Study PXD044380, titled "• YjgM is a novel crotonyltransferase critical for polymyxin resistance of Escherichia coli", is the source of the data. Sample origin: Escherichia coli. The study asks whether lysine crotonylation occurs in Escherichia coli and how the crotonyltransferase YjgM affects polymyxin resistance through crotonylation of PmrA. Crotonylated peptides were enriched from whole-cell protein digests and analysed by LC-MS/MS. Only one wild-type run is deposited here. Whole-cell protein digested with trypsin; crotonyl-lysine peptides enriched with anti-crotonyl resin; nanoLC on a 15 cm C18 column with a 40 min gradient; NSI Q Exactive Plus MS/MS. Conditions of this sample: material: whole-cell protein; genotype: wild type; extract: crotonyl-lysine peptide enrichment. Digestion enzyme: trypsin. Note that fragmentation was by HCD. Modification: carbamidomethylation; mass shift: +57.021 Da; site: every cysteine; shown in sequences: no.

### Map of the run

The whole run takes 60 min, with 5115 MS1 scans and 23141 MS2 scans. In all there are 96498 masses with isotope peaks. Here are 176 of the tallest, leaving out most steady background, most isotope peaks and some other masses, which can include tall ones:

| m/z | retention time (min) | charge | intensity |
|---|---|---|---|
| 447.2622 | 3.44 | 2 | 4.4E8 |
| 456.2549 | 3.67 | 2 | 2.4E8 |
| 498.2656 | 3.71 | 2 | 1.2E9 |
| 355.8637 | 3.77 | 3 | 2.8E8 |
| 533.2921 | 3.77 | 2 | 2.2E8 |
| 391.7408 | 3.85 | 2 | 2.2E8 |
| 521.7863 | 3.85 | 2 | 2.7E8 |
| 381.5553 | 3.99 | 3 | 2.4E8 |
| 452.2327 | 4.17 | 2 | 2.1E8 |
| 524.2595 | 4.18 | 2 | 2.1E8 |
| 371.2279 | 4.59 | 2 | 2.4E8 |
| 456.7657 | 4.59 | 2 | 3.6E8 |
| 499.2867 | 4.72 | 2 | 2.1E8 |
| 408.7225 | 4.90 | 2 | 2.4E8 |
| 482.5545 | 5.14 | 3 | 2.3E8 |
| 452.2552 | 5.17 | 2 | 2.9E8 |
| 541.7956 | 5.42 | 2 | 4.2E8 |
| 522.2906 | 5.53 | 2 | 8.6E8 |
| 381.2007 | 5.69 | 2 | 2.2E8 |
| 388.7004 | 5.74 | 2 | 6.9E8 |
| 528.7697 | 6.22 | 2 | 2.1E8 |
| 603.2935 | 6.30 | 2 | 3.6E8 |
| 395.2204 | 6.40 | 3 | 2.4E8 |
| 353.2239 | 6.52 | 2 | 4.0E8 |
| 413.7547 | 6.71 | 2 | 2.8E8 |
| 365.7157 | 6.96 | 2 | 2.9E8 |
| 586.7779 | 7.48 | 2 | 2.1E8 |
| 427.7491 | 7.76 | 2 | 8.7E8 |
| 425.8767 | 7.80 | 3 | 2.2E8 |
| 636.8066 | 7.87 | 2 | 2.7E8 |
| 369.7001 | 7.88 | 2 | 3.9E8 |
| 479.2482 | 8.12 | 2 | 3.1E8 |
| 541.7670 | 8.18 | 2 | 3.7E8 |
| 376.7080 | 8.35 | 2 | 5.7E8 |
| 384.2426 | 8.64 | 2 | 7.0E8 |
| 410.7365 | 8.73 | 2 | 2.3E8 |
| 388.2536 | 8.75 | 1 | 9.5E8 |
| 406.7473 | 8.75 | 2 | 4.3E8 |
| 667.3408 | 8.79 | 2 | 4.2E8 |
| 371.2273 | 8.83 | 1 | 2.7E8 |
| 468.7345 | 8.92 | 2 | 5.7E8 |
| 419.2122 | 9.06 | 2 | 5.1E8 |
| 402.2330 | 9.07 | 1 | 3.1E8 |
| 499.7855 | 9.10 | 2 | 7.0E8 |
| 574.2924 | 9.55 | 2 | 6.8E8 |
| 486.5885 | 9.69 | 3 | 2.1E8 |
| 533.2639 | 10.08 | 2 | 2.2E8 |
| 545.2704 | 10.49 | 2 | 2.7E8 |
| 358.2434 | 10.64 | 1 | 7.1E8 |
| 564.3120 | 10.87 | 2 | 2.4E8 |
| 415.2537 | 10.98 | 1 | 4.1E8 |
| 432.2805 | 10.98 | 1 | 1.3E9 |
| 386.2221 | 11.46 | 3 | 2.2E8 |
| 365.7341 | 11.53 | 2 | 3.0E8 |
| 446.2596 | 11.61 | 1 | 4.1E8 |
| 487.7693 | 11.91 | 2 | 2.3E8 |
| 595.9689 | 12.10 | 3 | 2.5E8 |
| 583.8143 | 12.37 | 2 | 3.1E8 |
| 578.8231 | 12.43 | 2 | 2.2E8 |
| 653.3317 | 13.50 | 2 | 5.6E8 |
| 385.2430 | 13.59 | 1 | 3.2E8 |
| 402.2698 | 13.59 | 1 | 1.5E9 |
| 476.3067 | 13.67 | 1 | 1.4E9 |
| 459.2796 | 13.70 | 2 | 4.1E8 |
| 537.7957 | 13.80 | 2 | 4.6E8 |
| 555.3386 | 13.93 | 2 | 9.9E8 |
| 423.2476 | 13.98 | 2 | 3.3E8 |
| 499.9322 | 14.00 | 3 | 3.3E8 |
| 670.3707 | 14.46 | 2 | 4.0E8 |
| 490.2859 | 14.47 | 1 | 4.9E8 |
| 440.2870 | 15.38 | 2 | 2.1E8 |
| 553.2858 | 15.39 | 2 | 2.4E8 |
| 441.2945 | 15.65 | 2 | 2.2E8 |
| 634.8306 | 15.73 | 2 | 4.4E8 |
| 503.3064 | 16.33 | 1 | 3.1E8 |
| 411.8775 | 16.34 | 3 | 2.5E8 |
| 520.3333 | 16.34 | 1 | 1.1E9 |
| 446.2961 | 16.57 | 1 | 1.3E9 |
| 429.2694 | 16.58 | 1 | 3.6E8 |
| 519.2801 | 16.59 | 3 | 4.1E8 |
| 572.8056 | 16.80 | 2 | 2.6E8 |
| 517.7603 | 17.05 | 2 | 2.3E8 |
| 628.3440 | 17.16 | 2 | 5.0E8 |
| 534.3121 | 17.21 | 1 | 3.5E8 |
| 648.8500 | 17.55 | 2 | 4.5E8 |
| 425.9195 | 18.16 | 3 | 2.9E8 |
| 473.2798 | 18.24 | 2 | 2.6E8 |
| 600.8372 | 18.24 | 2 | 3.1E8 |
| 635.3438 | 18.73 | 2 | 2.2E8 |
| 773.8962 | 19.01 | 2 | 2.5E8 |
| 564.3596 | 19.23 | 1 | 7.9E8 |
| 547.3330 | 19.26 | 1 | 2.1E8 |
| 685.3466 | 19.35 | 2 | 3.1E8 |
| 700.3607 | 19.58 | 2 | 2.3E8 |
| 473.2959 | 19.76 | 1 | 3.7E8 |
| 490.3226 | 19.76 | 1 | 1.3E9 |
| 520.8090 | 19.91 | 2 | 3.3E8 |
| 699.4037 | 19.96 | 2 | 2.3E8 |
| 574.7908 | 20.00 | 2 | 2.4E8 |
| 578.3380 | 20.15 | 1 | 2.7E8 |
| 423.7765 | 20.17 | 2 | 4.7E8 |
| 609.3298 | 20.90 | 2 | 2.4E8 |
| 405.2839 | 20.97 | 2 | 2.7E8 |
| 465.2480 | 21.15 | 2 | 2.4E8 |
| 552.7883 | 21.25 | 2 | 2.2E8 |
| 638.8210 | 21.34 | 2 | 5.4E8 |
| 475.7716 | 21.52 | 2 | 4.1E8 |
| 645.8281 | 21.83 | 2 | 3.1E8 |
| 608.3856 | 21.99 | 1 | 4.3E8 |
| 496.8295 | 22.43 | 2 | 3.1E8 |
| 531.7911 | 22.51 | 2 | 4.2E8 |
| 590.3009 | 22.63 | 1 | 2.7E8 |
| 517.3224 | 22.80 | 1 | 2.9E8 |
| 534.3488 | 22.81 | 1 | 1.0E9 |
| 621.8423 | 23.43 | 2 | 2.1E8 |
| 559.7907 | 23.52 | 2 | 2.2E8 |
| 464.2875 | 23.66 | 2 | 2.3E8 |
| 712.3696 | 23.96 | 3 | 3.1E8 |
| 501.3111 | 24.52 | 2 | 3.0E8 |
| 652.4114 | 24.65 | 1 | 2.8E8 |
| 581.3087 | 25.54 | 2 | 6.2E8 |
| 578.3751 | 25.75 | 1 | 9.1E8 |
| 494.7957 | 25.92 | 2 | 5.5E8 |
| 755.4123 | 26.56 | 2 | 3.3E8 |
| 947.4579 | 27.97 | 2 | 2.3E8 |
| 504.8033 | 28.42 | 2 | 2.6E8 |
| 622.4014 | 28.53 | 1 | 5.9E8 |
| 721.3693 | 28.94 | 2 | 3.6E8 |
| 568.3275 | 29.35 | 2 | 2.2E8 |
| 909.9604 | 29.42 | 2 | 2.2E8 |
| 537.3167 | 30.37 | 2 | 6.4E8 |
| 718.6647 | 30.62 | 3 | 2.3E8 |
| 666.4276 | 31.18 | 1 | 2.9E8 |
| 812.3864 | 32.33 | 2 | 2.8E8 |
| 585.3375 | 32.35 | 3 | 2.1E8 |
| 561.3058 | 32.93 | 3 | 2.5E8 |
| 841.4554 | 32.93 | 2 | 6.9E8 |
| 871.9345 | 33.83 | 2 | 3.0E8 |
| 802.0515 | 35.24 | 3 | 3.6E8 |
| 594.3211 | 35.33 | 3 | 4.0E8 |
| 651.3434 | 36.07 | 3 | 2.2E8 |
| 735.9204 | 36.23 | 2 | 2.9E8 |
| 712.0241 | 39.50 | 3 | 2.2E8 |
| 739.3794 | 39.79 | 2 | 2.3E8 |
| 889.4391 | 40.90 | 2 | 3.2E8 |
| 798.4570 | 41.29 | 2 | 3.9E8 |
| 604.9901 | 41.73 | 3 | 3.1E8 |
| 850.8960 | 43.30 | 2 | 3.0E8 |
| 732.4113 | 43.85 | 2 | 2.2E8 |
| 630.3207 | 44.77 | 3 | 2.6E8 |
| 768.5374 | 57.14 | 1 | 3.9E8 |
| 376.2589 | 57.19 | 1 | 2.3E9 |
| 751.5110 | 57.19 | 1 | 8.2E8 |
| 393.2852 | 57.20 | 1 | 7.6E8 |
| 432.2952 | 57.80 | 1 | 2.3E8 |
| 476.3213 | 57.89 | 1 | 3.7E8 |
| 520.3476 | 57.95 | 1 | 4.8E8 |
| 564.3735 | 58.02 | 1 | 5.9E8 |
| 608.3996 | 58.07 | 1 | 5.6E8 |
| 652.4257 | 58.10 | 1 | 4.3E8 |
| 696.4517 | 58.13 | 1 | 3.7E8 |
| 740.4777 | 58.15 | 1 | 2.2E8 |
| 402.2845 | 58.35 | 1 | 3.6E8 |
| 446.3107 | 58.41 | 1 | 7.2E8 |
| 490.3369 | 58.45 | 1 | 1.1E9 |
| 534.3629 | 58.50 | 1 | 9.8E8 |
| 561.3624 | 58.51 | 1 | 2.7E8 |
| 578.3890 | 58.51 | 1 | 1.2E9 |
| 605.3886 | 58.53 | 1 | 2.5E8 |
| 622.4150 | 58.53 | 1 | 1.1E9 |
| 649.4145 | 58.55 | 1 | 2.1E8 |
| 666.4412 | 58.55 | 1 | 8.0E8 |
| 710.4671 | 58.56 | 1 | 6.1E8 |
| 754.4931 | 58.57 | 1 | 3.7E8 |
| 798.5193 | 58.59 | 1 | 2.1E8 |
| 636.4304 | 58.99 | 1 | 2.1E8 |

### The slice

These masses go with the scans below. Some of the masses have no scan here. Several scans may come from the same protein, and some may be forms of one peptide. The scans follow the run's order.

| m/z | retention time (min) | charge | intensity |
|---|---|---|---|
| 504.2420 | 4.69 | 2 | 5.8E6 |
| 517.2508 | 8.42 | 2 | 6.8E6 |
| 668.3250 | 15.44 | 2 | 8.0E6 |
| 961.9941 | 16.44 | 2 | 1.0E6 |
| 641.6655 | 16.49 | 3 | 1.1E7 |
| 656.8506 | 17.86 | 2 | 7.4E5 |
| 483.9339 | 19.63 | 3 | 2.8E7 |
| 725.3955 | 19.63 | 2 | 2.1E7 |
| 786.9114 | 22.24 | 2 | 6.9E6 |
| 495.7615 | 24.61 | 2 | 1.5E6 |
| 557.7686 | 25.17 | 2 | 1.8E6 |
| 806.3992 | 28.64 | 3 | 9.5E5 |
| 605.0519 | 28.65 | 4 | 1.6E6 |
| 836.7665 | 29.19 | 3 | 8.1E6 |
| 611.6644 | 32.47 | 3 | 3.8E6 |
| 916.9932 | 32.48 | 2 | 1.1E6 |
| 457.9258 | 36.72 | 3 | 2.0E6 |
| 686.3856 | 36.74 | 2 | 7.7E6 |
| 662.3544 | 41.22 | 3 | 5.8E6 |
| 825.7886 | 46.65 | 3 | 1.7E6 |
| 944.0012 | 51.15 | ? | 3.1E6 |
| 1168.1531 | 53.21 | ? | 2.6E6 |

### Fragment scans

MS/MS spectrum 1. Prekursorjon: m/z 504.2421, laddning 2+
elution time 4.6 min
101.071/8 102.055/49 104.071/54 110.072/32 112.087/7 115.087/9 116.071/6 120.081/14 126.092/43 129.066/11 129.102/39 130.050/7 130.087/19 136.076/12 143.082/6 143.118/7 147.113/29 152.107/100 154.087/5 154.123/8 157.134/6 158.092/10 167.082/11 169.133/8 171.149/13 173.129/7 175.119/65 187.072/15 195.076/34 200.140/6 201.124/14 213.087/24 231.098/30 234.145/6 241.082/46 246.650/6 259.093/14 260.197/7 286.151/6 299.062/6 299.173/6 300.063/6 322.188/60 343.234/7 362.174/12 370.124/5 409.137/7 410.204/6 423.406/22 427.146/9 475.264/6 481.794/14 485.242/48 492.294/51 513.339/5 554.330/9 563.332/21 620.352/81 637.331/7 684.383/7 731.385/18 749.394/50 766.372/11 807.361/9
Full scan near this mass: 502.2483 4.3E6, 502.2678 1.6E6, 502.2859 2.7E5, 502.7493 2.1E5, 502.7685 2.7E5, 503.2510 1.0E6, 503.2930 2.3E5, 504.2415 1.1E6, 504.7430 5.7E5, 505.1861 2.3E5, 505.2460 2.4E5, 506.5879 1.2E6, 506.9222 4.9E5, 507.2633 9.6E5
Candidates:
#1 EEEGAK[Acetyl]FR: good, 90%
Source protein: Protein YhgF (yhgF, P46837)
Labelled peaks: 175.12 (y1), 322.19 (y2), 492.29 (y3), 563.33 (y4), 620.35 (y5), 749.39 (y6), 259.09 (b2), 158.09 (y1-NH3), 475.26 (y3-NH3), 731.39 (y6-H2O), 241.08 (b2-H2O), 370.12 (b3-H2O), 427.15 (b4-H2O), 102.06 (a1), 231.10 (a2), 101.07 (internal GA-CO), 129.07 (internal GA), 187.07 (internal EG), 299.17 (internal GAK[Acetyl]), 112.09 (imm(R-NH3)), 120.08 (imm(F)), 126.09 (imm(K(ac)-NH3)), 143.12 (imm(K(ac)))

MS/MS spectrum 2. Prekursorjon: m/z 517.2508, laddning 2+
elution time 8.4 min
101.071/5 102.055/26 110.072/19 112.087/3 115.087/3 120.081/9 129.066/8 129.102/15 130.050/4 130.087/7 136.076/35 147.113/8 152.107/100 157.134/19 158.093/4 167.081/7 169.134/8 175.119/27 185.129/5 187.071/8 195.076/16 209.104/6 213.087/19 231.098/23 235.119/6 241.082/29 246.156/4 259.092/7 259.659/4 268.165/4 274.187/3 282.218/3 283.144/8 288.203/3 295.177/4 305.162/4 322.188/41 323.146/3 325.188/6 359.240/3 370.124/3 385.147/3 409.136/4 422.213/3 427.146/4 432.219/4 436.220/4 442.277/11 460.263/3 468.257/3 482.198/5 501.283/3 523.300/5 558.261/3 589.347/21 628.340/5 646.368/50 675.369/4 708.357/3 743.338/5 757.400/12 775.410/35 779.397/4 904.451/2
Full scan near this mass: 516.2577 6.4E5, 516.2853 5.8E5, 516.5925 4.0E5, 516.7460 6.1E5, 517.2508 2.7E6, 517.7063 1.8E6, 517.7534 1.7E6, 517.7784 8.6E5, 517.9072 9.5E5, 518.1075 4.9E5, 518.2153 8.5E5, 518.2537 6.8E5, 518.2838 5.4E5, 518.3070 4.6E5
Compared with scan 1, this peptide measures about 26.02 Da heavier. Recurring here: that scan's b2, y1 and y2. Shifted by that mass: scan 1's y4 to 589.35, y5 to 646.37, y6 to 775.41.
Candidates:
#1 EEEGAK[Crotonyl]FR: firm, 99%
Source protein: Protein YhgF (yhgF, P46837)
Labelled peaks: 175.12 (y1), 322.19 (y2), 589.35 (y4), 295.18 (y4^2+), 646.37 (y5), 775.41 (y6), 904.45 (y7), 259.09 (b2), 158.09 (y1-NH3), 305.16 (y2-NH3), 501.28 (y3-NH3), 757.40 (y6-H2O), 241.08 (b2-H2O), 370.12 (b3-H2O), 427.15 (b4-H2O), 102.06 (a1), 231.10 (a2), 101.07 (internal GA-CO), 129.07 (internal GA), 187.07 (internal EG), 268.17 (internal AK[Crotonyl]), 325.19 (internal GAK[Crotonyl]), 112.09 (imm(R-NH3)), 120.08 (imm(F))

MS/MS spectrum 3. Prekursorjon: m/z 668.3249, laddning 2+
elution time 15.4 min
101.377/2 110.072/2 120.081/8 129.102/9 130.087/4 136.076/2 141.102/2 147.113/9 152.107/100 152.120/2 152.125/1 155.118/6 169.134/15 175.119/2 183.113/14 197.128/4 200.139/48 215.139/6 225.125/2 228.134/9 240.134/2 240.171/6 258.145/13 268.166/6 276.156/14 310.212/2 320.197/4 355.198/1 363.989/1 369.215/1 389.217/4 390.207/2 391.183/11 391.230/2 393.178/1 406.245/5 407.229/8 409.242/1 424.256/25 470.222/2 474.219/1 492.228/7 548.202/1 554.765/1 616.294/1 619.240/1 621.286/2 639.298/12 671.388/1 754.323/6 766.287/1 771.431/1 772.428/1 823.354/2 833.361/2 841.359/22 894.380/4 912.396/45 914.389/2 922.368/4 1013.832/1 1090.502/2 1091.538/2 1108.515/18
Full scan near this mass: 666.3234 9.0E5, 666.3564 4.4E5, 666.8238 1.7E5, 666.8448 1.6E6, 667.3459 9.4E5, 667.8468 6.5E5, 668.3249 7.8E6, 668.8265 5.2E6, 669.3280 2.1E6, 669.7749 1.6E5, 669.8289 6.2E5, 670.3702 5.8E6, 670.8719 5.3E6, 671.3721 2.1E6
Candidates:
#1 NLK[Crotonyl]ASDFTDEK: firm, 99%
Source protein: Protein YhgF (yhgF, P46837)
Labelled peaks: 147.11 (y1), 276.16 (y2), 391.18 (y3), 492.23 (y4), 639.30 (y5), 754.32 (y6), 841.36 (y7), 912.40 (y8), 1108.52 (y9), 554.77 (y9^2+), 228.13 (b2), 424.26 (b3), 129.10 (y1-H2O), 130.09 (y1-NH3), 258.15 (y2-H2O), 474.22 (y4-H2O), 621.29 (y5-H2O), 823.35 (y7-H2O), 894.38 (y8-H2O), 1090.50 (y9-H2O), 406.25 (b3-H2O), 407.23 (b3-NH3), 200.14 (a2), 240.17 (internal K[Crotonyl]A-CO), 268.17 (internal K[Crotonyl]A), 310.21 (internal LK[Crotonyl]), 355.20 (internal K[Crotonyl]AS), 470.22 (internal K[Crotonyl]ASD), 120.08 (imm(F))

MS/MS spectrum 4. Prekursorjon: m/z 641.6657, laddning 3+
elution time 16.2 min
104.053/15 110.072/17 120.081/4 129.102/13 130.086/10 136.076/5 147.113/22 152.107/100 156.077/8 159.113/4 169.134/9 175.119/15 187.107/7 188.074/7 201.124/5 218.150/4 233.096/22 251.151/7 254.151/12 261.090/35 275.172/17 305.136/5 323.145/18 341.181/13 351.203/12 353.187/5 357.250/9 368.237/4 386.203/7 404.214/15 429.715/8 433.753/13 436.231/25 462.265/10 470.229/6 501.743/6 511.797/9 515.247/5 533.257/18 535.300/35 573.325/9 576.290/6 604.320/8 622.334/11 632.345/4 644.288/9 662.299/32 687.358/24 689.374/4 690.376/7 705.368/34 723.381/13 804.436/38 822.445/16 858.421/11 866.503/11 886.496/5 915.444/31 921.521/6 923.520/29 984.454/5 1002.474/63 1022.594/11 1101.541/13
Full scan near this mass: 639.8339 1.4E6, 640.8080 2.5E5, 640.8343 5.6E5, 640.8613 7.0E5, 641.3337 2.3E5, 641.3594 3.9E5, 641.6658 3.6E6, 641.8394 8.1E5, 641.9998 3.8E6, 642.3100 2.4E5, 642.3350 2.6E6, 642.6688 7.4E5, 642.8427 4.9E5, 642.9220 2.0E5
Candidates:
#1 NAHLVSTVVSGK[Crotonyl]EEEGAK: firm, 99%
Source protein: Protein YhgF (yhgF, P46837)
Labelled peaks: 147.11 (y1), 218.15 (y2), 275.17 (y3), 404.21 (y4), 533.26 (y5), 662.30 (y6), 858.42 (y7), 429.72 (y7^2+), 915.44 (y8), 1002.47 (y9), 501.74 (y9^2+), 1101.54 (y10), 323.15 (b3), 436.23 (b4), 535.30 (b5), 622.33 (b6), 723.38 (b7), 822.45 (b8), 921.52 (b9), 129.10 (y1-H2O), 130.09 (y1-NH3), 201.12 (y2-NH3), 386.20 (y4-H2O), 515.25 (y5-H2O), 644.29 (y6-H2O), 305.14 (b3-H2O), 604.32 (b6-H2O), 705.37 (b7-H2O), 353.19 (b7-H2O^2+), 804.44 (b8-H2O), 687.36 (b13-NH3^2+), 159.11 (internal VS-CO), 187.11 (internal VS), 251.15 (internal HL), 254.15 (internal GK[Crotonyl]), 341.18 (internal SGK[Crotonyl]), 110.07 (imm(H))

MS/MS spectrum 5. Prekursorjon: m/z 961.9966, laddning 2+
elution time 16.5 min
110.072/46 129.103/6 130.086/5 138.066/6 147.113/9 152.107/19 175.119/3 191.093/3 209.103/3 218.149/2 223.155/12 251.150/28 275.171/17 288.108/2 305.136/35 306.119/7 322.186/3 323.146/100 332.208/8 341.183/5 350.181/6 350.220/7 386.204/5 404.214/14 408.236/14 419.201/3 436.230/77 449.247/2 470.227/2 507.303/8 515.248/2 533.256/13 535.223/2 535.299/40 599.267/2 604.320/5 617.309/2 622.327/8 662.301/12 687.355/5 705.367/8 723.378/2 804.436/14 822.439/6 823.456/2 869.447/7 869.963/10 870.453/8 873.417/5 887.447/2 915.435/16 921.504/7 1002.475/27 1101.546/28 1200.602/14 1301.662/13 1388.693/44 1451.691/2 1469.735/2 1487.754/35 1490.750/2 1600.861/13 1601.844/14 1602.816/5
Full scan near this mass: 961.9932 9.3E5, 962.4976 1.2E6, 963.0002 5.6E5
The same neutral mass as scan 4, in a different charge state and at about the same time. Shared peaks include scan 4's y2, y3, y4, y5, y6, y8, y9 and y10.
Candidates:
#1 NAHLVSTVVSGK[Crotonyl]EEEGAK: firm, 99%
Source protein: Protein YhgF (yhgF, P46837)
Labelled peaks: 147.11 (y1), 218.15 (y2), 275.17 (y3), 404.21 (y4), 533.26 (y5), 662.30 (y6), 915.44 (y8), 1002.48 (y9), 1101.55 (y10), 1200.60 (y11), 1301.66 (y12), 1388.69 (y13), 1487.75 (y14), 1600.86 (y15), 869.45 (y16^2+), 323.15 (b3), 436.23 (b4), 535.30 (b5), 622.33 (b6), 723.38 (b7), 822.44 (b8), 921.50 (b9), 129.10 (y1-H2O), 130.09 (y1-NH3), 386.20 (y4-H2O), 515.25 (y5-H2O), 1469.74 (y14-H2O), 305.14 (b3-H2O), 306.12 (b3-NH3), 419.20 (b4-NH3), 604.32 (b6-H2O), 705.37 (b7-H2O), 804.44 (b8-H2O), 687.36 (b13-NH3^2+), 408.24 (a4), 507.30 (a5), 209.10 (internal AH), 223.16 (internal HL-CO), 251.15 (internal HL), 322.19 (internal AHL), 341.18 (internal SGK[Crotonyl]), 350.22 (internal HLV), 470.23 (internal SGK[Crotonyl]E), 110.07 (imm(H))

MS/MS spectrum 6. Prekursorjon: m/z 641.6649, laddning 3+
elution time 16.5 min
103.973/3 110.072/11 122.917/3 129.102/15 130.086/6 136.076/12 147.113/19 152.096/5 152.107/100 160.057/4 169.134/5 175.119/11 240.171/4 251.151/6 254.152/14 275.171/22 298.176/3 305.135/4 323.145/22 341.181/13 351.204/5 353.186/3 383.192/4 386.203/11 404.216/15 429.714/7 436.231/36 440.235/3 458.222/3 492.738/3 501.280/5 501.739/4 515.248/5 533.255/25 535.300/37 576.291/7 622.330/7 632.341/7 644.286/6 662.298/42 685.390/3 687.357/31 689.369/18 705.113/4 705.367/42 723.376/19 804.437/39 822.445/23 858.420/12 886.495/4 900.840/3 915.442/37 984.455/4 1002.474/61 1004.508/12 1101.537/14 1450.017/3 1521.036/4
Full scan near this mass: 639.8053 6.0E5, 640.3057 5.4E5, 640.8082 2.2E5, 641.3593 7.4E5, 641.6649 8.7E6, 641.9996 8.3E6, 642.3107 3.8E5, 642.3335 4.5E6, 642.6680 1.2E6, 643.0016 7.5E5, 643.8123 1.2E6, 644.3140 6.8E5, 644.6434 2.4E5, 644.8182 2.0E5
Same precursor as scan 4 and at about the same time. The peaks in common include that scan's y5, y6, y7, y7^2+, y8, y9, y9^2+ and y10.
Candidates:
#1 NAHLVSTVVSGK[Crotonyl]EEEGAK: firm, 99%
Source protein: Protein YhgF (yhgF, P46837)
Labelled peaks: 147.11 (y1), 275.17 (y3), 404.22 (y4), 533.26 (y5), 662.30 (y6), 858.42 (y7), 429.71 (y7^2+), 915.44 (y8), 458.22 (y8^2+), 1002.47 (y9), 501.74 (y9^2+), 1101.54 (y10), 323.15 (b3), 436.23 (b4), 535.30 (b5), 622.33 (b6), 723.38 (b7), 822.45 (b8), 129.10 (y1-H2O), 130.09 (y1-NH3), 386.20 (y4-H2O), 515.25 (y5-H2O), 644.29 (y6-H2O), 984.46 (y9-H2O), 492.74 (y9-H2O^2+), 305.14 (b3-H2O), 705.37 (b7-H2O), 353.19 (b7-H2O^2+), 804.44 (b8-H2O), 687.36 (b13-NH3^2+), 251.15 (internal HL), 254.15 (internal GK[Crotonyl]), 341.18 (internal SGK[Crotonyl]), 383.19 (internal GK[Crotonyl]E), 110.07 (imm(H))

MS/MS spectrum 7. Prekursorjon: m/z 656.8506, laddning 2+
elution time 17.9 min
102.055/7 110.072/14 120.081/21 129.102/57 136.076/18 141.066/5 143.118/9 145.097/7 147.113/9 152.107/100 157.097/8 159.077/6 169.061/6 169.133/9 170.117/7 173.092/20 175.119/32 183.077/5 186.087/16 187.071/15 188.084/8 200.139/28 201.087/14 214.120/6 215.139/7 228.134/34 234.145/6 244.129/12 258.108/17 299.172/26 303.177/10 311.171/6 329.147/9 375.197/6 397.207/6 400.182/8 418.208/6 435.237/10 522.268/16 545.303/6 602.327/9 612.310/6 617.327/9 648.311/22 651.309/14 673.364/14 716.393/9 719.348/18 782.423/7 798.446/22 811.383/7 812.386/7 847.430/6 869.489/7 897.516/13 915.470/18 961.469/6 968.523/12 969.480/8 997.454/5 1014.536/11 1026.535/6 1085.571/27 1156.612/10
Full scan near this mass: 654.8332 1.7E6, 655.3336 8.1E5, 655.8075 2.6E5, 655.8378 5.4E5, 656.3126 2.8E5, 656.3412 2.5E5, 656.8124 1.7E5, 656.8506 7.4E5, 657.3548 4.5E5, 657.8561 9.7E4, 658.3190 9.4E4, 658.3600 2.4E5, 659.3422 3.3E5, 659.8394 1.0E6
Candidates:
#1 GVADTK[Crotonyl]AALDGAR: good, 90%
Source protein: Protein YhgF (yhgF, P46837)
Labelled peaks: 175.12 (y1), 303.18 (y3), 418.21 (y4), 602.33 (y6), 673.36 (y7), 869.49 (y8), 1085.57 (y10), 1156.61 (y11), 157.10 (b2), 228.13 (b3), 129.10 (a2), 200.14 (a3)

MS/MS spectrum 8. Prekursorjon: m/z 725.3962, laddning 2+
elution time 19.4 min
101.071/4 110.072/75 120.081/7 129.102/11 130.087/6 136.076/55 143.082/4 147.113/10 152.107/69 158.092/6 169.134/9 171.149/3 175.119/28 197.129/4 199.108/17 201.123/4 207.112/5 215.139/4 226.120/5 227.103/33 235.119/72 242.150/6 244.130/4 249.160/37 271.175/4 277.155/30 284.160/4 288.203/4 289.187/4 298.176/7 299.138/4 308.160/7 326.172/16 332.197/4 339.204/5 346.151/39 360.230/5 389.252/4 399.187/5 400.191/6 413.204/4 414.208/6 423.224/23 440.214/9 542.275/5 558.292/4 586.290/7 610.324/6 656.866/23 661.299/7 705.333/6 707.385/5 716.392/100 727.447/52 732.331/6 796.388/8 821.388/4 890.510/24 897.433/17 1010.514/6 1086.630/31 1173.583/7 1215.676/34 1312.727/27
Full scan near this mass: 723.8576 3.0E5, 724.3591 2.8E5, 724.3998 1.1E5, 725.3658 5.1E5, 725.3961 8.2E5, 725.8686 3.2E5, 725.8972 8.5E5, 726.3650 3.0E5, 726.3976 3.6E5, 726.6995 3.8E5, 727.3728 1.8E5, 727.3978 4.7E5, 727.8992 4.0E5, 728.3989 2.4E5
Candidates:
#1 HPEK[Crotonyl]YPQLTIR: firm, 99%
Source protein: Autonomous glycyl radical cofactor (grcA, P68067)
Labelled peaks: 175.12 (y1), 288.20 (y2), 389.25 (y3), 727.45 (y6), 890.51 (y7), 1086.63 (y8), 1215.68 (y9), 1312.73 (y10), 656.87 (y10^2+), 235.12 (b2), 158.09 (y1-NH3), 271.18 (y2-NH3), 346.15 (b3-H2O), 542.28 (b4-H2O), 705.33 (b5-H2O), 716.39 (p-H2O^2+), 197.13 (internal LT-H2O), 199.11 (internal PE-CO), 215.14 (internal LT), 226.12 (internal PQ), 227.10 (internal PE), 242.15 (internal QL), 298.18 (internal EK[Crotonyl]-CO), 308.16 (internal EK[Crotonyl]-H2O), 326.17 (internal EK[Crotonyl]), 339.20 (internal PQL), 423.22 (internal PEK[Crotonyl]), 586.29 (internal PEK[Crotonyl]Y), 101.07 (imm(Q)), 110.07 (imm(H)), 136.08 (imm(Y))

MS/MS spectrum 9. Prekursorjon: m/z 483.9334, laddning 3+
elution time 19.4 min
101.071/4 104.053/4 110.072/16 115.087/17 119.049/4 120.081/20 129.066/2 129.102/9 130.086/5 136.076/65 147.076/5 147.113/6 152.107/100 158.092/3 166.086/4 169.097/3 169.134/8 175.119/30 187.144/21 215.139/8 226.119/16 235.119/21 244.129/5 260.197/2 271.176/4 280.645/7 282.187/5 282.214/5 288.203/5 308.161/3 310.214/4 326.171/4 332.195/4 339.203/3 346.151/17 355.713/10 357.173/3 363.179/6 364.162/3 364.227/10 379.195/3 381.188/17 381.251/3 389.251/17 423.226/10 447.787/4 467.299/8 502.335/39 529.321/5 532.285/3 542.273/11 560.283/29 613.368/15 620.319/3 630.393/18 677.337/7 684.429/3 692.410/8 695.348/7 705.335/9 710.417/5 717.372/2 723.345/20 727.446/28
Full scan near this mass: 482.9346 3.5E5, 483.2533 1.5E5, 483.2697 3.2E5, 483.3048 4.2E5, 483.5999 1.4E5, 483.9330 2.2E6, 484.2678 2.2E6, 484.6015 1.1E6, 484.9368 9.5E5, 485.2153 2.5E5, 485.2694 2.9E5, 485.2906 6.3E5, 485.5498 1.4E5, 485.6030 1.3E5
The same neutral mass as scan 8, in a different charge state and at about the same time. Shared peaks include scan 8's b2, y1, y2, y3 and y6.
Candidates:
#1 HPEK[Crotonyl]YPQLTIR: firm, 99%
Source protein: Autonomous glycyl radical cofactor (grcA, P68067)
Labelled peaks: 175.12 (y1), 288.20 (y2), 389.25 (y3), 502.34 (y4), 630.39 (y5), 727.45 (y6), 364.23 (y6^2+), 235.12 (b2), 364.16 (b3), 560.28 (b4), 280.65 (b4^2+), 723.35 (b5), 158.09 (y1-NH3), 271.18 (y2-NH3), 613.37 (y5-NH3), 710.42 (y6-NH3), 355.71 (y6-NH3^2+), 346.15 (b3-H2O), 542.27 (b4-H2O), 705.34 (b5-H2O), 532.29 (a4), 695.35 (a5), 187.14 (internal LT-CO), 215.14 (internal LT), 226.12 (internal PQ), 308.16 (internal EK[Crotonyl]-H2O), 326.17 (internal EK[Crotonyl]), 339.20 (internal PQL), 423.23 (internal PEK[Crotonyl]), 101.07 (imm(Q)), 110.07 (imm(H)), 136.08 (imm(Y))

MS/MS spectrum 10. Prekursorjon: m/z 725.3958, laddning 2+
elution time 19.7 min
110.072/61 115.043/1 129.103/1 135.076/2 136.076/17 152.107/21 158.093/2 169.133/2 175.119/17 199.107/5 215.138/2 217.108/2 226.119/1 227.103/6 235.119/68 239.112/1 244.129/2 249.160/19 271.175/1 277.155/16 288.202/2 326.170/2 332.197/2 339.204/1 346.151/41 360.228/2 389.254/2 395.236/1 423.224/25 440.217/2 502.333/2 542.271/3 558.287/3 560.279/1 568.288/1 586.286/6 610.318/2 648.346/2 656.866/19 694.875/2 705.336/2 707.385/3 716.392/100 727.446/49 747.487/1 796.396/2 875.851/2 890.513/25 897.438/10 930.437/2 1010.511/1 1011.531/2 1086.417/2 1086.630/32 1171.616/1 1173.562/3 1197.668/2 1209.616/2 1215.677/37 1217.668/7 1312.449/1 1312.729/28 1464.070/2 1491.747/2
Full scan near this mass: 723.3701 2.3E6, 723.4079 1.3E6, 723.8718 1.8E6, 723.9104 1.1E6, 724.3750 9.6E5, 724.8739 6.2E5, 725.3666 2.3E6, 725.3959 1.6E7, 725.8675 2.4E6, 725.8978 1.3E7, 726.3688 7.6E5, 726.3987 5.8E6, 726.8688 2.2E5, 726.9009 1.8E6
The same precursor as scan 8 and at about the same time. Recurring here: scan 8's y2, y3, y6, y7, y8, y9, y10 and y10^2+.
Candidates:
#1 HPEK[Crotonyl]YPQLTIR: firm, 99%
Source protein: Autonomous glycyl radical cofactor (grcA, P68067)
Labelled peaks: 175.12 (y1), 288.20 (y2), 389.25 (y3), 502.33 (y4), 727.45 (y6), 890.51 (y7), 1086.63 (y8), 1215.68 (y9), 1312.73 (y10), 656.87 (y10^2+), 235.12 (b2), 560.28 (b4), 158.09 (y1-NH3), 271.18 (y2-NH3), 1197.67 (y9-H2O), 648.35 (y10-NH3^2+), 217.11 (b2-H2O), 346.15 (b3-H2O), 542.27 (b4-H2O), 705.34 (b5-H2O), 930.44 (b7-H2O), 716.39 (p-H2O^2+), 199.11 (internal PE-CO), 215.14 (internal LT), 226.12 (internal PQ), 227.10 (internal PE), 326.17 (internal EK[Crotonyl]), 339.20 (internal PQL), 423.22 (internal PEK[Crotonyl]), 586.29 (internal PEK[Crotonyl]Y), 110.07 (imm(H)), 136.08 (imm(Y))

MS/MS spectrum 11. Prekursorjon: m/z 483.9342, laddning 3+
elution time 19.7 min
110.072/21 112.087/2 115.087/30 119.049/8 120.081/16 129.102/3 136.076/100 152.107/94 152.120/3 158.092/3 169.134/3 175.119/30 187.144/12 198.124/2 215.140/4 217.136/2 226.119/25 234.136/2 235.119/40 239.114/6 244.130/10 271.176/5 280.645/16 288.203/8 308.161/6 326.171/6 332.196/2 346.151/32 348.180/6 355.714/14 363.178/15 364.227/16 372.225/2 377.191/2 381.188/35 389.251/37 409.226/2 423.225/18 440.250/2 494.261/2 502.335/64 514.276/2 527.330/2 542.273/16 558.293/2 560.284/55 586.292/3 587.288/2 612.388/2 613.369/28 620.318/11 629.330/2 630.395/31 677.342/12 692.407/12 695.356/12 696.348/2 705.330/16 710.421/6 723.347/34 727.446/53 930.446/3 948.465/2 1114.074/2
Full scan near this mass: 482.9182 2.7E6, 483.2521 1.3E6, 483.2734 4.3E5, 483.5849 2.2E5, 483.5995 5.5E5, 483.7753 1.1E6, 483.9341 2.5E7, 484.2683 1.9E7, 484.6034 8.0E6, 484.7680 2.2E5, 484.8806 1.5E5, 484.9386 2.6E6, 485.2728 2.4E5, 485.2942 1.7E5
Same precursor as scan 9 and at about the same time. Shared peaks include that scan's b5, y1, y2, y3, y4, y5, y6 and y6^2+.
Candidates:
#1 HPEK[Crotonyl]YPQLTIR: firm, 99%
Source protein: Autonomous glycyl radical cofactor (grcA, P68067)
Labelled peaks: 175.12 (y1), 288.20 (y2), 389.25 (y3), 502.34 (y4), 630.40 (y5), 727.45 (y6), 364.23 (y6^2+), 235.12 (b2), 560.28 (b4), 280.65 (b4^2+), 723.35 (b5), 948.47 (b7), 158.09 (y1-NH3), 271.18 (y2-NH3), 372.23 (y3-NH3), 612.39 (y5-H2O), 613.37 (y5-NH3), 710.42 (y6-NH3), 355.71 (y6-NH3^2+), 346.15 (b3-H2O), 542.27 (b4-H2O), 705.33 (b5-H2O), 930.45 (b7-H2O), 629.33 (b10-H2O^2+), 695.36 (a5), 187.14 (internal LT-CO), 198.12 (internal PQ-CO), 215.14 (internal LT), 226.12 (internal PQ), 308.16 (internal EK[Crotonyl]-H2O), 326.17 (internal EK[Crotonyl]), 423.23 (internal PEK[Crotonyl]), 440.25 (internal PQLT), 110.07 (imm(H)), 112.09 (imm(R-NH3)), 136.08 (imm(Y))

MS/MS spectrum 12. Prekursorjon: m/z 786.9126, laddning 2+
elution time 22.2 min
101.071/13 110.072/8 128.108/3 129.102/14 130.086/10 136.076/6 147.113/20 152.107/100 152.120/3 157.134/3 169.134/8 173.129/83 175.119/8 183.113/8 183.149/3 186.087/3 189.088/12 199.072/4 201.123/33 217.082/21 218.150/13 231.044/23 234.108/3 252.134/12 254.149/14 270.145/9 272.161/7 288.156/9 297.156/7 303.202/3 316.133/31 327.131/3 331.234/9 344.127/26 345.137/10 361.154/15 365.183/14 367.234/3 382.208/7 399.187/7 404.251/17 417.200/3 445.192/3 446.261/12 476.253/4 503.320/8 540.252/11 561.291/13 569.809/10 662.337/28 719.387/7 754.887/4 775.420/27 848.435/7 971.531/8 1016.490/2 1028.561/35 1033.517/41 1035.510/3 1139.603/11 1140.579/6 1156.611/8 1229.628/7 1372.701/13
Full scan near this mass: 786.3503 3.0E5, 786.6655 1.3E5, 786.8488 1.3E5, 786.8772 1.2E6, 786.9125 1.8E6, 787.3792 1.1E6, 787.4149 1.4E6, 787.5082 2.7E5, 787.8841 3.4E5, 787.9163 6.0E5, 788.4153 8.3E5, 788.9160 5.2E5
Candidates:
#1 SISEQGK[Crotonyl]LTDDLAK: firm, 99%
Source protein: Protein YhgF (yhgF, P46837)
Labelled peaks: 147.11 (y1), 218.15 (y2), 331.23 (y3), 446.26 (y4), 561.29 (y5), 662.34 (y6), 775.42 (y7), 971.53 (y8), 1028.56 (y9), 1156.61 (y10), 1372.70 (y12), 201.12 (b2), 288.16 (b3), 417.20 (b4), 129.10 (y1-H2O), 130.09 (y1-NH3), 1139.60 (y10-NH3), 569.81 (y10-H2O^2+), 183.11 (b2-H2O), 270.15 (b3-H2O), 399.19 (b4-H2O), 173.13 (a2), 186.09 (internal QG), 189.09 (internal SE-CO), 199.07 (internal SE-H2O), 217.08 (internal SE), 254.15 (internal GK[Crotonyl]), 367.23 (internal GK[Crotonyl]L), 382.21 (internal QGK[Crotonyl]), 445.19 (internal LTDD), 101.07 (imm(Q))

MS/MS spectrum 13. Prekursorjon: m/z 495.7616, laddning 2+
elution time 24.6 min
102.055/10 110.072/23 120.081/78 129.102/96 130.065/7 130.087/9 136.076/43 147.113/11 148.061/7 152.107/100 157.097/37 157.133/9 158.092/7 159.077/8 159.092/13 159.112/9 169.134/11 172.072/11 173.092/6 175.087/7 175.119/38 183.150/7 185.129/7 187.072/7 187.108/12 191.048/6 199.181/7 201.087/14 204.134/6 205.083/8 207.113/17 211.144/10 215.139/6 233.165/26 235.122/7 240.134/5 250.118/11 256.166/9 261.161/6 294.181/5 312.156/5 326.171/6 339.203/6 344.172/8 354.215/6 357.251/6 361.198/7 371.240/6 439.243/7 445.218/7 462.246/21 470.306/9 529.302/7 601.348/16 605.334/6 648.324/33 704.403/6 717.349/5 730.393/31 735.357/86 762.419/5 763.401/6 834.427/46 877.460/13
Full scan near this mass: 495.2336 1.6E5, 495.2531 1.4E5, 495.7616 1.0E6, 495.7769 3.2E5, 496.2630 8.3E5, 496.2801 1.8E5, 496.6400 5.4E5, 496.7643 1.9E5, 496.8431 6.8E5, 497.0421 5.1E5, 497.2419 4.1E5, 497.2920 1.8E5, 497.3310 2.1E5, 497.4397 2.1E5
Candidates:
#1 GVVSWTWR: firm, 99%
Source protein: Protein YhgF (yhgF, P46837)
Labelled peaks: 175.12 (y1), 361.20 (y2), 462.25 (y3), 648.32 (y4), 735.36 (y5), 834.43 (y6), 157.10 (b2), 256.17 (b3), 158.09 (y1-NH3), 344.17 (y2-NH3), 445.22 (y3-NH3), 717.35 (y5-H2O), 129.10 (a2), 159.09 (imm(W))

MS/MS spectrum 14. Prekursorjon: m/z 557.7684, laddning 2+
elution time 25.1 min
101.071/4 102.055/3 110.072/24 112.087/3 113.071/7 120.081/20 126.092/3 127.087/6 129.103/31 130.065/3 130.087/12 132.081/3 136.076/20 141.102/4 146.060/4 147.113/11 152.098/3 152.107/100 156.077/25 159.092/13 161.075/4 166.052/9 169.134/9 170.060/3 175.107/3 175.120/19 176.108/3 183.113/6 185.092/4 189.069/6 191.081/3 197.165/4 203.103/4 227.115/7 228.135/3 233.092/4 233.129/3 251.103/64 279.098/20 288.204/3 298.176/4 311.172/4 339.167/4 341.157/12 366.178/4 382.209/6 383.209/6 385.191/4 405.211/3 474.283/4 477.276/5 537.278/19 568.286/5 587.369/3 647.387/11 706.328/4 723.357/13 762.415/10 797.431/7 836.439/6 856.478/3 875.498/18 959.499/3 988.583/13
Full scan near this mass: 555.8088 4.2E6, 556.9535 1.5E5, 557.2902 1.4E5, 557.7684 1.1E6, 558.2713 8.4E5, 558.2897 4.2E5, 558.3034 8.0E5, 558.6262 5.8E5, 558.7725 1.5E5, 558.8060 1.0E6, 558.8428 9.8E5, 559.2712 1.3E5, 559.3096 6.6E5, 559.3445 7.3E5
Candidates:
#1 DYLWK[Crotonyl]NAH: good, 90%
Source protein: Protein YhgF (yhgF, P46837)
Labelled peaks: 156.08 (y1), 227.12 (y2), 341.16 (y3), 537.28 (y4), 723.36 (y5), 836.44 (y6), 279.10 (b2), 706.33 (y5-NH3), 251.10 (a2), 382.21 (internal K[Crotonyl]NA), 568.29 (internal WK[Crotonyl]NA), 110.07 (imm(H)), 136.08 (imm(Y)), 159.09 (imm(W))

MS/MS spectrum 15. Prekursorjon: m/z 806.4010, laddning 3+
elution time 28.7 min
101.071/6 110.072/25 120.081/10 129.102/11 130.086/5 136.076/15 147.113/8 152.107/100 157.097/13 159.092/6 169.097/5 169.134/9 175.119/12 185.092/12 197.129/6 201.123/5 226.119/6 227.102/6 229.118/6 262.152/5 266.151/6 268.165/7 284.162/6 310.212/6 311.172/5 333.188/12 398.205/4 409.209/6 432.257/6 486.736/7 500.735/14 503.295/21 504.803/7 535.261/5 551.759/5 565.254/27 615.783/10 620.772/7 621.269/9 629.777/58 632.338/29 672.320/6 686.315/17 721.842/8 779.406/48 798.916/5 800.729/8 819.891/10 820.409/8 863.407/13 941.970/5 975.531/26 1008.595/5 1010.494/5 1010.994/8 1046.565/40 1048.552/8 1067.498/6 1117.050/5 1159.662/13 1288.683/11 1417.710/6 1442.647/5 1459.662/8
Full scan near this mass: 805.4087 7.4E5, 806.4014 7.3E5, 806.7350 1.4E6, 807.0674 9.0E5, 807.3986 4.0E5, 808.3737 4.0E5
Candidates:
#1 SPVNHNVDHEEIAK[Crotonyl]FEAVASR: firm, 99%
Source protein: Ubiquinone biosynthesis O-methyltransferase (ubiG, Q8XE29)
Labelled peaks: 175.12 (y1), 262.15 (y2), 333.19 (y3), 432.26 (y4), 503.30 (y5), 632.34 (y6), 779.41 (y7), 975.53 (y8), 1046.57 (y9), 1159.66 (y10), 1288.68 (y11), 1417.71 (y12), 941.97 (y16^2+), 1010.49 (y17^2+), 1117.05 (y19^2+), 185.09 (b2), 284.16 (b3), 398.21 (b4), 535.26 (b5), 863.41 (b8), 500.74 (b9^2+), 565.25 (b10^2+), 629.78 (b11^2+), 686.32 (b12^2+), 1442.65 (b13), 721.84 (b13^2+), 819.89 (b14^2+), 266.15 (b3-H2O), 620.77 (b11-H2O^2+), 621.27 (b11-NH3^2+), 157.10 (a2), 800.73 (p-NH3^3+), 169.13 (internal PV-CO), 197.13 (internal PV), 268.17 (internal AK[Crotonyl]), 311.17 (internal PVN), 110.07 (imm(H)), 120.08 (imm(F)), 1010.99 (y17^2+ isotope)

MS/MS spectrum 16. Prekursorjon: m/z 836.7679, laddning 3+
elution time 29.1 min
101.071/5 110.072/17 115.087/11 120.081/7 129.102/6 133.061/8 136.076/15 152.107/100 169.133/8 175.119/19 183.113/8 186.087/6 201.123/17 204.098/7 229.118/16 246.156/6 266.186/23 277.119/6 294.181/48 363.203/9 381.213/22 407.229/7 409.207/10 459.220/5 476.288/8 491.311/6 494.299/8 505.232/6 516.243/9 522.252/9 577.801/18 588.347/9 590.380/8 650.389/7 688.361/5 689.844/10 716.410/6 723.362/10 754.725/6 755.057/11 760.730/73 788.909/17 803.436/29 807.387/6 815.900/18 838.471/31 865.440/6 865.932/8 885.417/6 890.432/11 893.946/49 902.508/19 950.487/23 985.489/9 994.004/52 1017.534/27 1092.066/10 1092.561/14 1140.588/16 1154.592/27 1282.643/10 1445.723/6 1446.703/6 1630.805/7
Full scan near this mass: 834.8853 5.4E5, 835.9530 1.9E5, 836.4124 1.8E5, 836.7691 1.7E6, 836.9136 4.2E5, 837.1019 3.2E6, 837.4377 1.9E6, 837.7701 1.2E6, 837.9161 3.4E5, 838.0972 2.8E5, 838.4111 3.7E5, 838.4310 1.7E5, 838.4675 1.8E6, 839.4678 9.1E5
Candidates:
#1 IDPK[Crotonyl]SIGVGQYQHDVSQTQLAR: firm, 99%
Source protein: Protein YhgF (yhgF, P46837)
Labelled peaks: 175.12 (y1), 246.16 (y2), 588.35 (y5), 716.41 (y6), 803.44 (y7), 902.51 (y8), 1017.53 (y9), 1154.59 (y10), 577.80 (y10^2+), 1282.64 (y11), 1445.72 (y12), 723.36 (y12^2+), 1630.81 (y14), 815.90 (y14^2+), 865.44 (y15^2+), 893.95 (y16^2+), 950.49 (y17^2+), 994.00 (y18^2+), 1092.07 (y19^2+), 1140.59 (y20^2+), 760.73 (y20^3+), 229.12 (b2), 807.39 (y14-NH3^2+), 985.49 (y18-NH3^2+), 381.21 (b7-H2O^2+), 201.12 (a2), 186.09 (internal GQ), 266.19 (internal PK[Crotonyl]-CO), 294.18 (internal PK[Crotonyl]), 409.21 (internal DPK[Crotonyl]), 494.30 (internal PK[Crotonyl]SI), 650.39 (internal PK[Crotonyl]SIGV), 101.07 (imm(Q)), 110.07 (imm(H)), 136.08 (imm(Y)), 1092.56 (y19^2+ isotope)

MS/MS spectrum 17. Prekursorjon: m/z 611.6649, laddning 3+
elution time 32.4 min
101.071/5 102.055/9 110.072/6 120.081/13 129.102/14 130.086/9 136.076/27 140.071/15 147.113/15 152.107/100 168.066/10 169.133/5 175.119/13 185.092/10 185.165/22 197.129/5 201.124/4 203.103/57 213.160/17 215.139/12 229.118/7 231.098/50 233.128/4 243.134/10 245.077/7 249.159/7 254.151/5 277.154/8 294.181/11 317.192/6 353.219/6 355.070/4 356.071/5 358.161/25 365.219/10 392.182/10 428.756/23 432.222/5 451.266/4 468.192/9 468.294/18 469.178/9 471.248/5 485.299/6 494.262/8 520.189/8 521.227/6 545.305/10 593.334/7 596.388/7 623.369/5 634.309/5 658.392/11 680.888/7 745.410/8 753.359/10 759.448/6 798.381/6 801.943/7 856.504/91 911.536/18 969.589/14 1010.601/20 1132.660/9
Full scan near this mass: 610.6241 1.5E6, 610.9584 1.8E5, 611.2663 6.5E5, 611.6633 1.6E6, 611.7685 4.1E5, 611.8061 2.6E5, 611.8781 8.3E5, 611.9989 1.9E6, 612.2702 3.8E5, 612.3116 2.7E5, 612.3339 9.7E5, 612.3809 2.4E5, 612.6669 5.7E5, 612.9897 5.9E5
Candidates:
#1 TELEDLYLPYKPK[Crotonyl]R: firm, 99%
Source protein: Protein YhgF (yhgF, P46837)
Labelled peaks: 175.12 (y1), 468.29 (y3), 596.39 (y4), 759.45 (y5), 856.50 (y6), 428.76 (y6^2+), 969.59 (y7), 485.30 (y7^2+), 1132.66 (y8), 623.37 (y9^2+), 680.89 (y10^2+), 745.41 (y11^2+), 801.94 (y12^2+), 231.10 (b2), 451.27 (y3-NH3), 203.10 (a2), 358.16 (internal LED), 392.18 (internal DLY), 471.25 (internal LEDL), 521.23 (internal EDLY), 102.06 (imm(E)), 136.08 (imm(Y))

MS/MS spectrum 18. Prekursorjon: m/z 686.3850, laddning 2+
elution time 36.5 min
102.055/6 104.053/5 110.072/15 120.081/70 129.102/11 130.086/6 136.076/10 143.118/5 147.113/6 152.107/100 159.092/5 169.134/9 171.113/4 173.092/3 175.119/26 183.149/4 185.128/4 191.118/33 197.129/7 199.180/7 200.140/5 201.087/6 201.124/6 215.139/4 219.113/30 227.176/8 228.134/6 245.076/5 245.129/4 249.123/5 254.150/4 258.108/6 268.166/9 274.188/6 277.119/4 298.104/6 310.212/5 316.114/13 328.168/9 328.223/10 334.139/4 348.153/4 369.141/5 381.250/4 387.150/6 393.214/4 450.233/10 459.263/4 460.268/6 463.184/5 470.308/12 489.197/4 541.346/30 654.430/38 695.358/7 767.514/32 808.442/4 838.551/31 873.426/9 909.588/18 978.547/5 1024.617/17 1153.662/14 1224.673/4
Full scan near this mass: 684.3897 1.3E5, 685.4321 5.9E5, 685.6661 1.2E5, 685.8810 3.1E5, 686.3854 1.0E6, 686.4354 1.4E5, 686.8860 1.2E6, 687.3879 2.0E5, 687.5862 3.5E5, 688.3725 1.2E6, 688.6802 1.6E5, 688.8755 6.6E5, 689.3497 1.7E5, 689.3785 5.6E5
Candidates:
#1 FAEDAALLAK[Crotonyl]VR: firm, 99%
Source protein: Protein YhgF (yhgF, P46837)
Labelled peaks: 175.12 (y1), 274.19 (y2), 470.31 (y3), 541.35 (y4), 654.43 (y5), 767.51 (y6), 838.55 (y7), 909.59 (y8), 1024.62 (y9), 1153.66 (y10), 219.11 (b2), 348.15 (b3), 463.18 (b4), 191.12 (a2), 173.09 (internal AE-CO), 185.13 (internal AL), 199.18 (internal LL-CO), 201.09 (internal AE), 227.18 (internal LL), 245.08 (internal ED), 258.11 (internal DAA), 268.17 (internal AK[Crotonyl]), 298.10 (internal AED-H2O), 316.11 (internal AED), 381.25 (internal LAK[Crotonyl]), 387.15 (internal AEDA), 102.06 (imm(E)), 120.08 (imm(F))

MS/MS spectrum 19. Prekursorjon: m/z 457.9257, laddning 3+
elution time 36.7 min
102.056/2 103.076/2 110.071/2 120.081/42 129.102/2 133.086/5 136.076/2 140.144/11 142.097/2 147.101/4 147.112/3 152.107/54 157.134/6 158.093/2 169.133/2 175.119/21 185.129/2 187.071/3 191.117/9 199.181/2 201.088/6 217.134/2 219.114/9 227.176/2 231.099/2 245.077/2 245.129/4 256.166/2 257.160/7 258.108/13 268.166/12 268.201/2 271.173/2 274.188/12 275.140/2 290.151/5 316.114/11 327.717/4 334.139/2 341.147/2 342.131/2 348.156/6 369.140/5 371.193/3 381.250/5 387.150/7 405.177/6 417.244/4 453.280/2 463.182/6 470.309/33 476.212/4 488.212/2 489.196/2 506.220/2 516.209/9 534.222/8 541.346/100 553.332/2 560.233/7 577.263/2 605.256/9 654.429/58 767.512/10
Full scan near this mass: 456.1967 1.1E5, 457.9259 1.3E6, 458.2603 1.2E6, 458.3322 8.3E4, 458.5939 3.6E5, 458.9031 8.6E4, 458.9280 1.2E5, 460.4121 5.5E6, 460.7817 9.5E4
Same neutral mass as scan 18, in a different charge state and at about the same time. The peaks in common include scan 18's b3, b4, y1, y2, y3, y4, y5 and y6.
Candidates:
#1 FAEDAALLAK[Crotonyl]VR: firm, 99%
Source protein: Protein YhgF (yhgF, P46837)
Labelled peaks: 175.12 (y1), 274.19 (y2), 470.31 (y3), 541.35 (y4), 271.17 (y4^2+), 654.43 (y5), 327.72 (y5^2+), 767.51 (y6), 219.11 (b2), 348.16 (b3), 463.18 (b4), 534.22 (b5), 605.26 (b6), 158.09 (y1-NH3), 257.16 (y2-NH3), 453.28 (y3-NH3), 516.21 (b5-H2O), 191.12 (a2), 577.26 (a6), 157.13 (internal AL-CO), 185.13 (internal AL), 187.07 (internal DA), 199.18 (internal LL-CO), 201.09 (internal AE), 227.18 (internal LL), 245.08 (internal ED), 256.17 (internal AAL), 258.11 (internal DAA), 268.17 (internal AK[Crotonyl]), 316.11 (internal AED), 371.19 (internal DAAL), 381.25 (internal LAK[Crotonyl]), 387.15 (internal AEDA), 102.06 (imm(E)), 120.08 (imm(F))

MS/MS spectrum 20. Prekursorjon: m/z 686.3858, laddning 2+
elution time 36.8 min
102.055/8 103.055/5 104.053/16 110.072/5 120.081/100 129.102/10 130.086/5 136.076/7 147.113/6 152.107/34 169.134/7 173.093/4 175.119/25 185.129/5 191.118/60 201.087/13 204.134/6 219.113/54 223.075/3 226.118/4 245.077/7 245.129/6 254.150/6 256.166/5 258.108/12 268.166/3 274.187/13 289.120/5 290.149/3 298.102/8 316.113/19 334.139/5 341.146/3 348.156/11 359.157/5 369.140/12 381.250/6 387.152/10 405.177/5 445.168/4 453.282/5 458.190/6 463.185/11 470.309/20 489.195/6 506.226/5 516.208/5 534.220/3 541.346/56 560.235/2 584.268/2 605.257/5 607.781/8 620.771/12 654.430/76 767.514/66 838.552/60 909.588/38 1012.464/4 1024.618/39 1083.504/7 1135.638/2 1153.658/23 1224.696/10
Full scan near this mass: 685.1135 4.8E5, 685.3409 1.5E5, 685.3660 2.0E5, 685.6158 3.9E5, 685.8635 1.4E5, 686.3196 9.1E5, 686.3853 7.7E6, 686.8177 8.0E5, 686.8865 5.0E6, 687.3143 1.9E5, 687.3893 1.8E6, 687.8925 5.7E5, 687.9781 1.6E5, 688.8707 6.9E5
The same precursor as scan 18 and at about the same time. The peaks in common include that scan's y3, y4, y5, y6, y7, y8, y9 and y10.
Candidates:
#1 FAEDAALLAK[Crotonyl]VR: firm, 99%
Source protein: Protein YhgF (yhgF, P46837)
Labelled peaks: 175.12 (y1), 274.19 (y2), 470.31 (y3), 541.35 (y4), 654.43 (y5), 767.51 (y6), 838.55 (y7), 909.59 (y8), 1024.62 (y9), 1153.66 (y10), 1224.70 (y11), 219.11 (b2), 348.16 (b3), 463.19 (b4), 534.22 (b5), 605.26 (b6), 453.28 (y3-NH3), 1135.64 (y10-H2O), 445.17 (b4-H2O), 516.21 (b5-H2O), 191.12 (a2), 506.23 (a5), 173.09 (internal AE-CO), 185.13 (internal AL), 201.09 (internal AE), 245.08 (internal ED), 256.17 (internal AAL), 258.11 (internal DAA), 268.17 (internal AK[Crotonyl]), 298.10 (internal AED-H2O), 316.11 (internal AED), 381.25 (internal LAK[Crotonyl]), 387.15 (internal AEDA), 102.06 (imm(E)), 120.08 (imm(F))

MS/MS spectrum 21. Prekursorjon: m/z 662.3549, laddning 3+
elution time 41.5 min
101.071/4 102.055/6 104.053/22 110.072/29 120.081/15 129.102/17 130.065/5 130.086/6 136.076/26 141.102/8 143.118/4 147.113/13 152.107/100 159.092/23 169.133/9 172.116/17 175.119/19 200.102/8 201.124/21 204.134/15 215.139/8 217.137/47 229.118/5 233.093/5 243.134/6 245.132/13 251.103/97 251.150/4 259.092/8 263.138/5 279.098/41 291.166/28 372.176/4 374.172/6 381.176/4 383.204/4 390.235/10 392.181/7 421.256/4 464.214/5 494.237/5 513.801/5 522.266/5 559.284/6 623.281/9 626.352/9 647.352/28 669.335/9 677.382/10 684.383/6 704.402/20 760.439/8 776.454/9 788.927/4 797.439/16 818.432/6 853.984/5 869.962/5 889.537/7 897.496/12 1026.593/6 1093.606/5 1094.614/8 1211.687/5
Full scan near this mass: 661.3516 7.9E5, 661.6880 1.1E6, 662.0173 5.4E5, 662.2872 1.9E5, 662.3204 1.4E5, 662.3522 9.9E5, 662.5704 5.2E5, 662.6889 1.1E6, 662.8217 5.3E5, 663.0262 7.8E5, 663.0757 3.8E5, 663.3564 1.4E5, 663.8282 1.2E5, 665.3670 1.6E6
Candidates:
#1 DYLWK[Crotonyl]NAHLVSTVVSGK: firm, 99%
Source protein: Protein YhgF (yhgF, P46837)
Labelled peaks: 147.11 (y1), 204.13 (y2), 291.17 (y3), 390.24 (y4), 677.38 (y7), 776.45 (y8), 889.54 (y9), 1026.59 (y10), 513.80 (y10^2+), 704.40 (y13^2+), 797.44 (y14^2+), 853.98 (y15^2+), 279.10 (b2), 392.18 (b3), 129.10 (y1-H2O), 130.09 (y1-NH3), 788.93 (y14-NH3^2+), 374.17 (b3-H2O), 251.10 (a2), 201.12 (internal TV), 251.15 (internal HL), 421.26 (internal AHLV), 110.07 (imm(H)), 136.08 (imm(Y)), 159.09 (imm(W))

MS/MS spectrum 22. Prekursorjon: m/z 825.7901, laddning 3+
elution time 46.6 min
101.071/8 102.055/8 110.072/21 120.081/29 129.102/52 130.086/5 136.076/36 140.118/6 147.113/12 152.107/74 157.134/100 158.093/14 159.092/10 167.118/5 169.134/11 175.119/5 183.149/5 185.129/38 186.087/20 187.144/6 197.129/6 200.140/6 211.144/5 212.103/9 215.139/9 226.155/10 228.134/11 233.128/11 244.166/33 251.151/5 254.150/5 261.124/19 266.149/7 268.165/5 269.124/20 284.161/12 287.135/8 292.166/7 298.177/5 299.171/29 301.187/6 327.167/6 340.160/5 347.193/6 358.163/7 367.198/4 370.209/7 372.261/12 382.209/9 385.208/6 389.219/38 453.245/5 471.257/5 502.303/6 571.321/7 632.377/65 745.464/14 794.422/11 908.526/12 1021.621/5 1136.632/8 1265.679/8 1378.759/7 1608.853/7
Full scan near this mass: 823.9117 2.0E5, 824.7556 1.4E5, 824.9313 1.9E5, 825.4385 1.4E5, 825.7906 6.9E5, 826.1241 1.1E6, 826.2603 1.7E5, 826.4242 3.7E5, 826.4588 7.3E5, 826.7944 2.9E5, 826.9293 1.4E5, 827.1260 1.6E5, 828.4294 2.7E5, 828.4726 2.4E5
Candidates:
#1 AINATLSK[Crotonyl]TELEDLYLPYKPK: good, 90%
Source protein: Protein YhgF (yhgF, P46837)
Labelled peaks: 147.11 (y1), 244.17 (y2), 372.26 (y3), 268.17 (y4^2+), 632.38 (y5), 745.46 (y6), 908.53 (y7), 1136.63 (y9), 1265.68 (y10), 1378.76 (y11), 1608.85 (y13), 185.13 (b2), 299.17 (b3), 370.21 (b4), 471.26 (b5), 129.10 (y1-H2O), 130.09 (y1-NH3), 226.16 (y2-H2O), 167.12 (b2-H2O), 453.25 (b5-H2O), 157.13 (a2), 158.09 (internal NA-CO), 183.15 (internal LP-CO), 186.09 (internal NA), 187.14 (internal TL-CO), 197.13 (internal TL-H2O), 200.14 (internal IN-CO), 211.14 (internal LP), 215.14 (internal TL), 228.13 (internal IN), 233.13 (internal PY-CO), 261.12 (internal PY), 266.15 (internal SK[Crotonyl]-H2O), 269.12 (internal NAT-H2O), 284.16 (internal SK[Crotonyl]), 287.14 (internal NAT), 292.17 (internal YK), 298.18 (internal K[Crotonyl]T), 358.16 (internal LED), 367.20 (internal SK[Crotonyl]T-H2O), 385.21 (internal SK[Crotonyl]T), 389.22 (internal PYK), 502.30 (internal LPYK), 102.06 (imm(E)), 136.08 (imm(Y))

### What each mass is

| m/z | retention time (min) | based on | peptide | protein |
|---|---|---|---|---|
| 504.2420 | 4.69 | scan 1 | EEEGAK[Acetyl]FR | yhgF |
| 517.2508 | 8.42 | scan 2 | EEEGAK[Crotonyl]FR | yhgF |
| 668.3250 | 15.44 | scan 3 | NLK[Crotonyl]ASDFTDEK | yhgF |
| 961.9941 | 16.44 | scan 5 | NAHLVSTVVSGK[Crotonyl]EEEGAK | yhgF |
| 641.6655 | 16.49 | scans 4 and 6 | NAHLVSTVVSGK[Crotonyl]EEEGAK | yhgF |
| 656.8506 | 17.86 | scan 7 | GVADTK[Crotonyl]AALDGAR | yhgF |
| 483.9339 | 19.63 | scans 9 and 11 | HPEK[Crotonyl]YPQLTIR | grcA |
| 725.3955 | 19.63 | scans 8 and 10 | HPEK[Crotonyl]YPQLTIR | grcA |
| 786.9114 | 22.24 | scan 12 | SISEQGK[Crotonyl]LTDDLAK | yhgF |
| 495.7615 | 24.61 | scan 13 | GVVSWTWR | yhgF |
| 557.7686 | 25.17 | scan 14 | DYLWK[Crotonyl]NAH | yhgF |
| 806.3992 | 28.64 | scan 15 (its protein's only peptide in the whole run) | SPVNHNVDHEEIAK[Crotonyl]FEAVASR | ubiG (rests on one peptide) |
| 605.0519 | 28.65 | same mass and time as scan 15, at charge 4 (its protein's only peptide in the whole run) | SPVNHNVDHEEIAK[Crotonyl]FEAVASR | ubiG (rests on one peptide) |
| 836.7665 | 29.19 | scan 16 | IDPK[Crotonyl]SIGVGQYQHDVSQTQLAR | yhgF |
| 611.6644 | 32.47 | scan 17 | TELEDLYLPYKPK[Crotonyl]R | yhgF |
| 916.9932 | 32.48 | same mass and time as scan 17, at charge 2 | TELEDLYLPYKPK[Crotonyl]R | yhgF |
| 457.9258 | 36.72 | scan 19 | FAEDAALLAK[Crotonyl]VR | yhgF |
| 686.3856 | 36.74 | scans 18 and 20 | FAEDAALLAK[Crotonyl]VR | yhgF |
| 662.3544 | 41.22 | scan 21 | DYLWK[Crotonyl]NAHLVSTVVSGK | yhgF |
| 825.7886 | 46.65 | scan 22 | AINATLSK[Crotonyl]TELEDLYLPYKPK | yhgF |
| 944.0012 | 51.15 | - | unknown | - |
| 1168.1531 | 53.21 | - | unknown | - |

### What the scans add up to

- Scans 1, 2, 3, 4, 5, 6, 7, 12, 13, 14, 16, 17, 18, 19, 20, 21 and 22: 12 peptides of Protein YhgF (yhgF, P46837). These scans cover residues 76-111, 151-163, 170-206, 277-284, 460-481 and 599-609 of its 773 residues.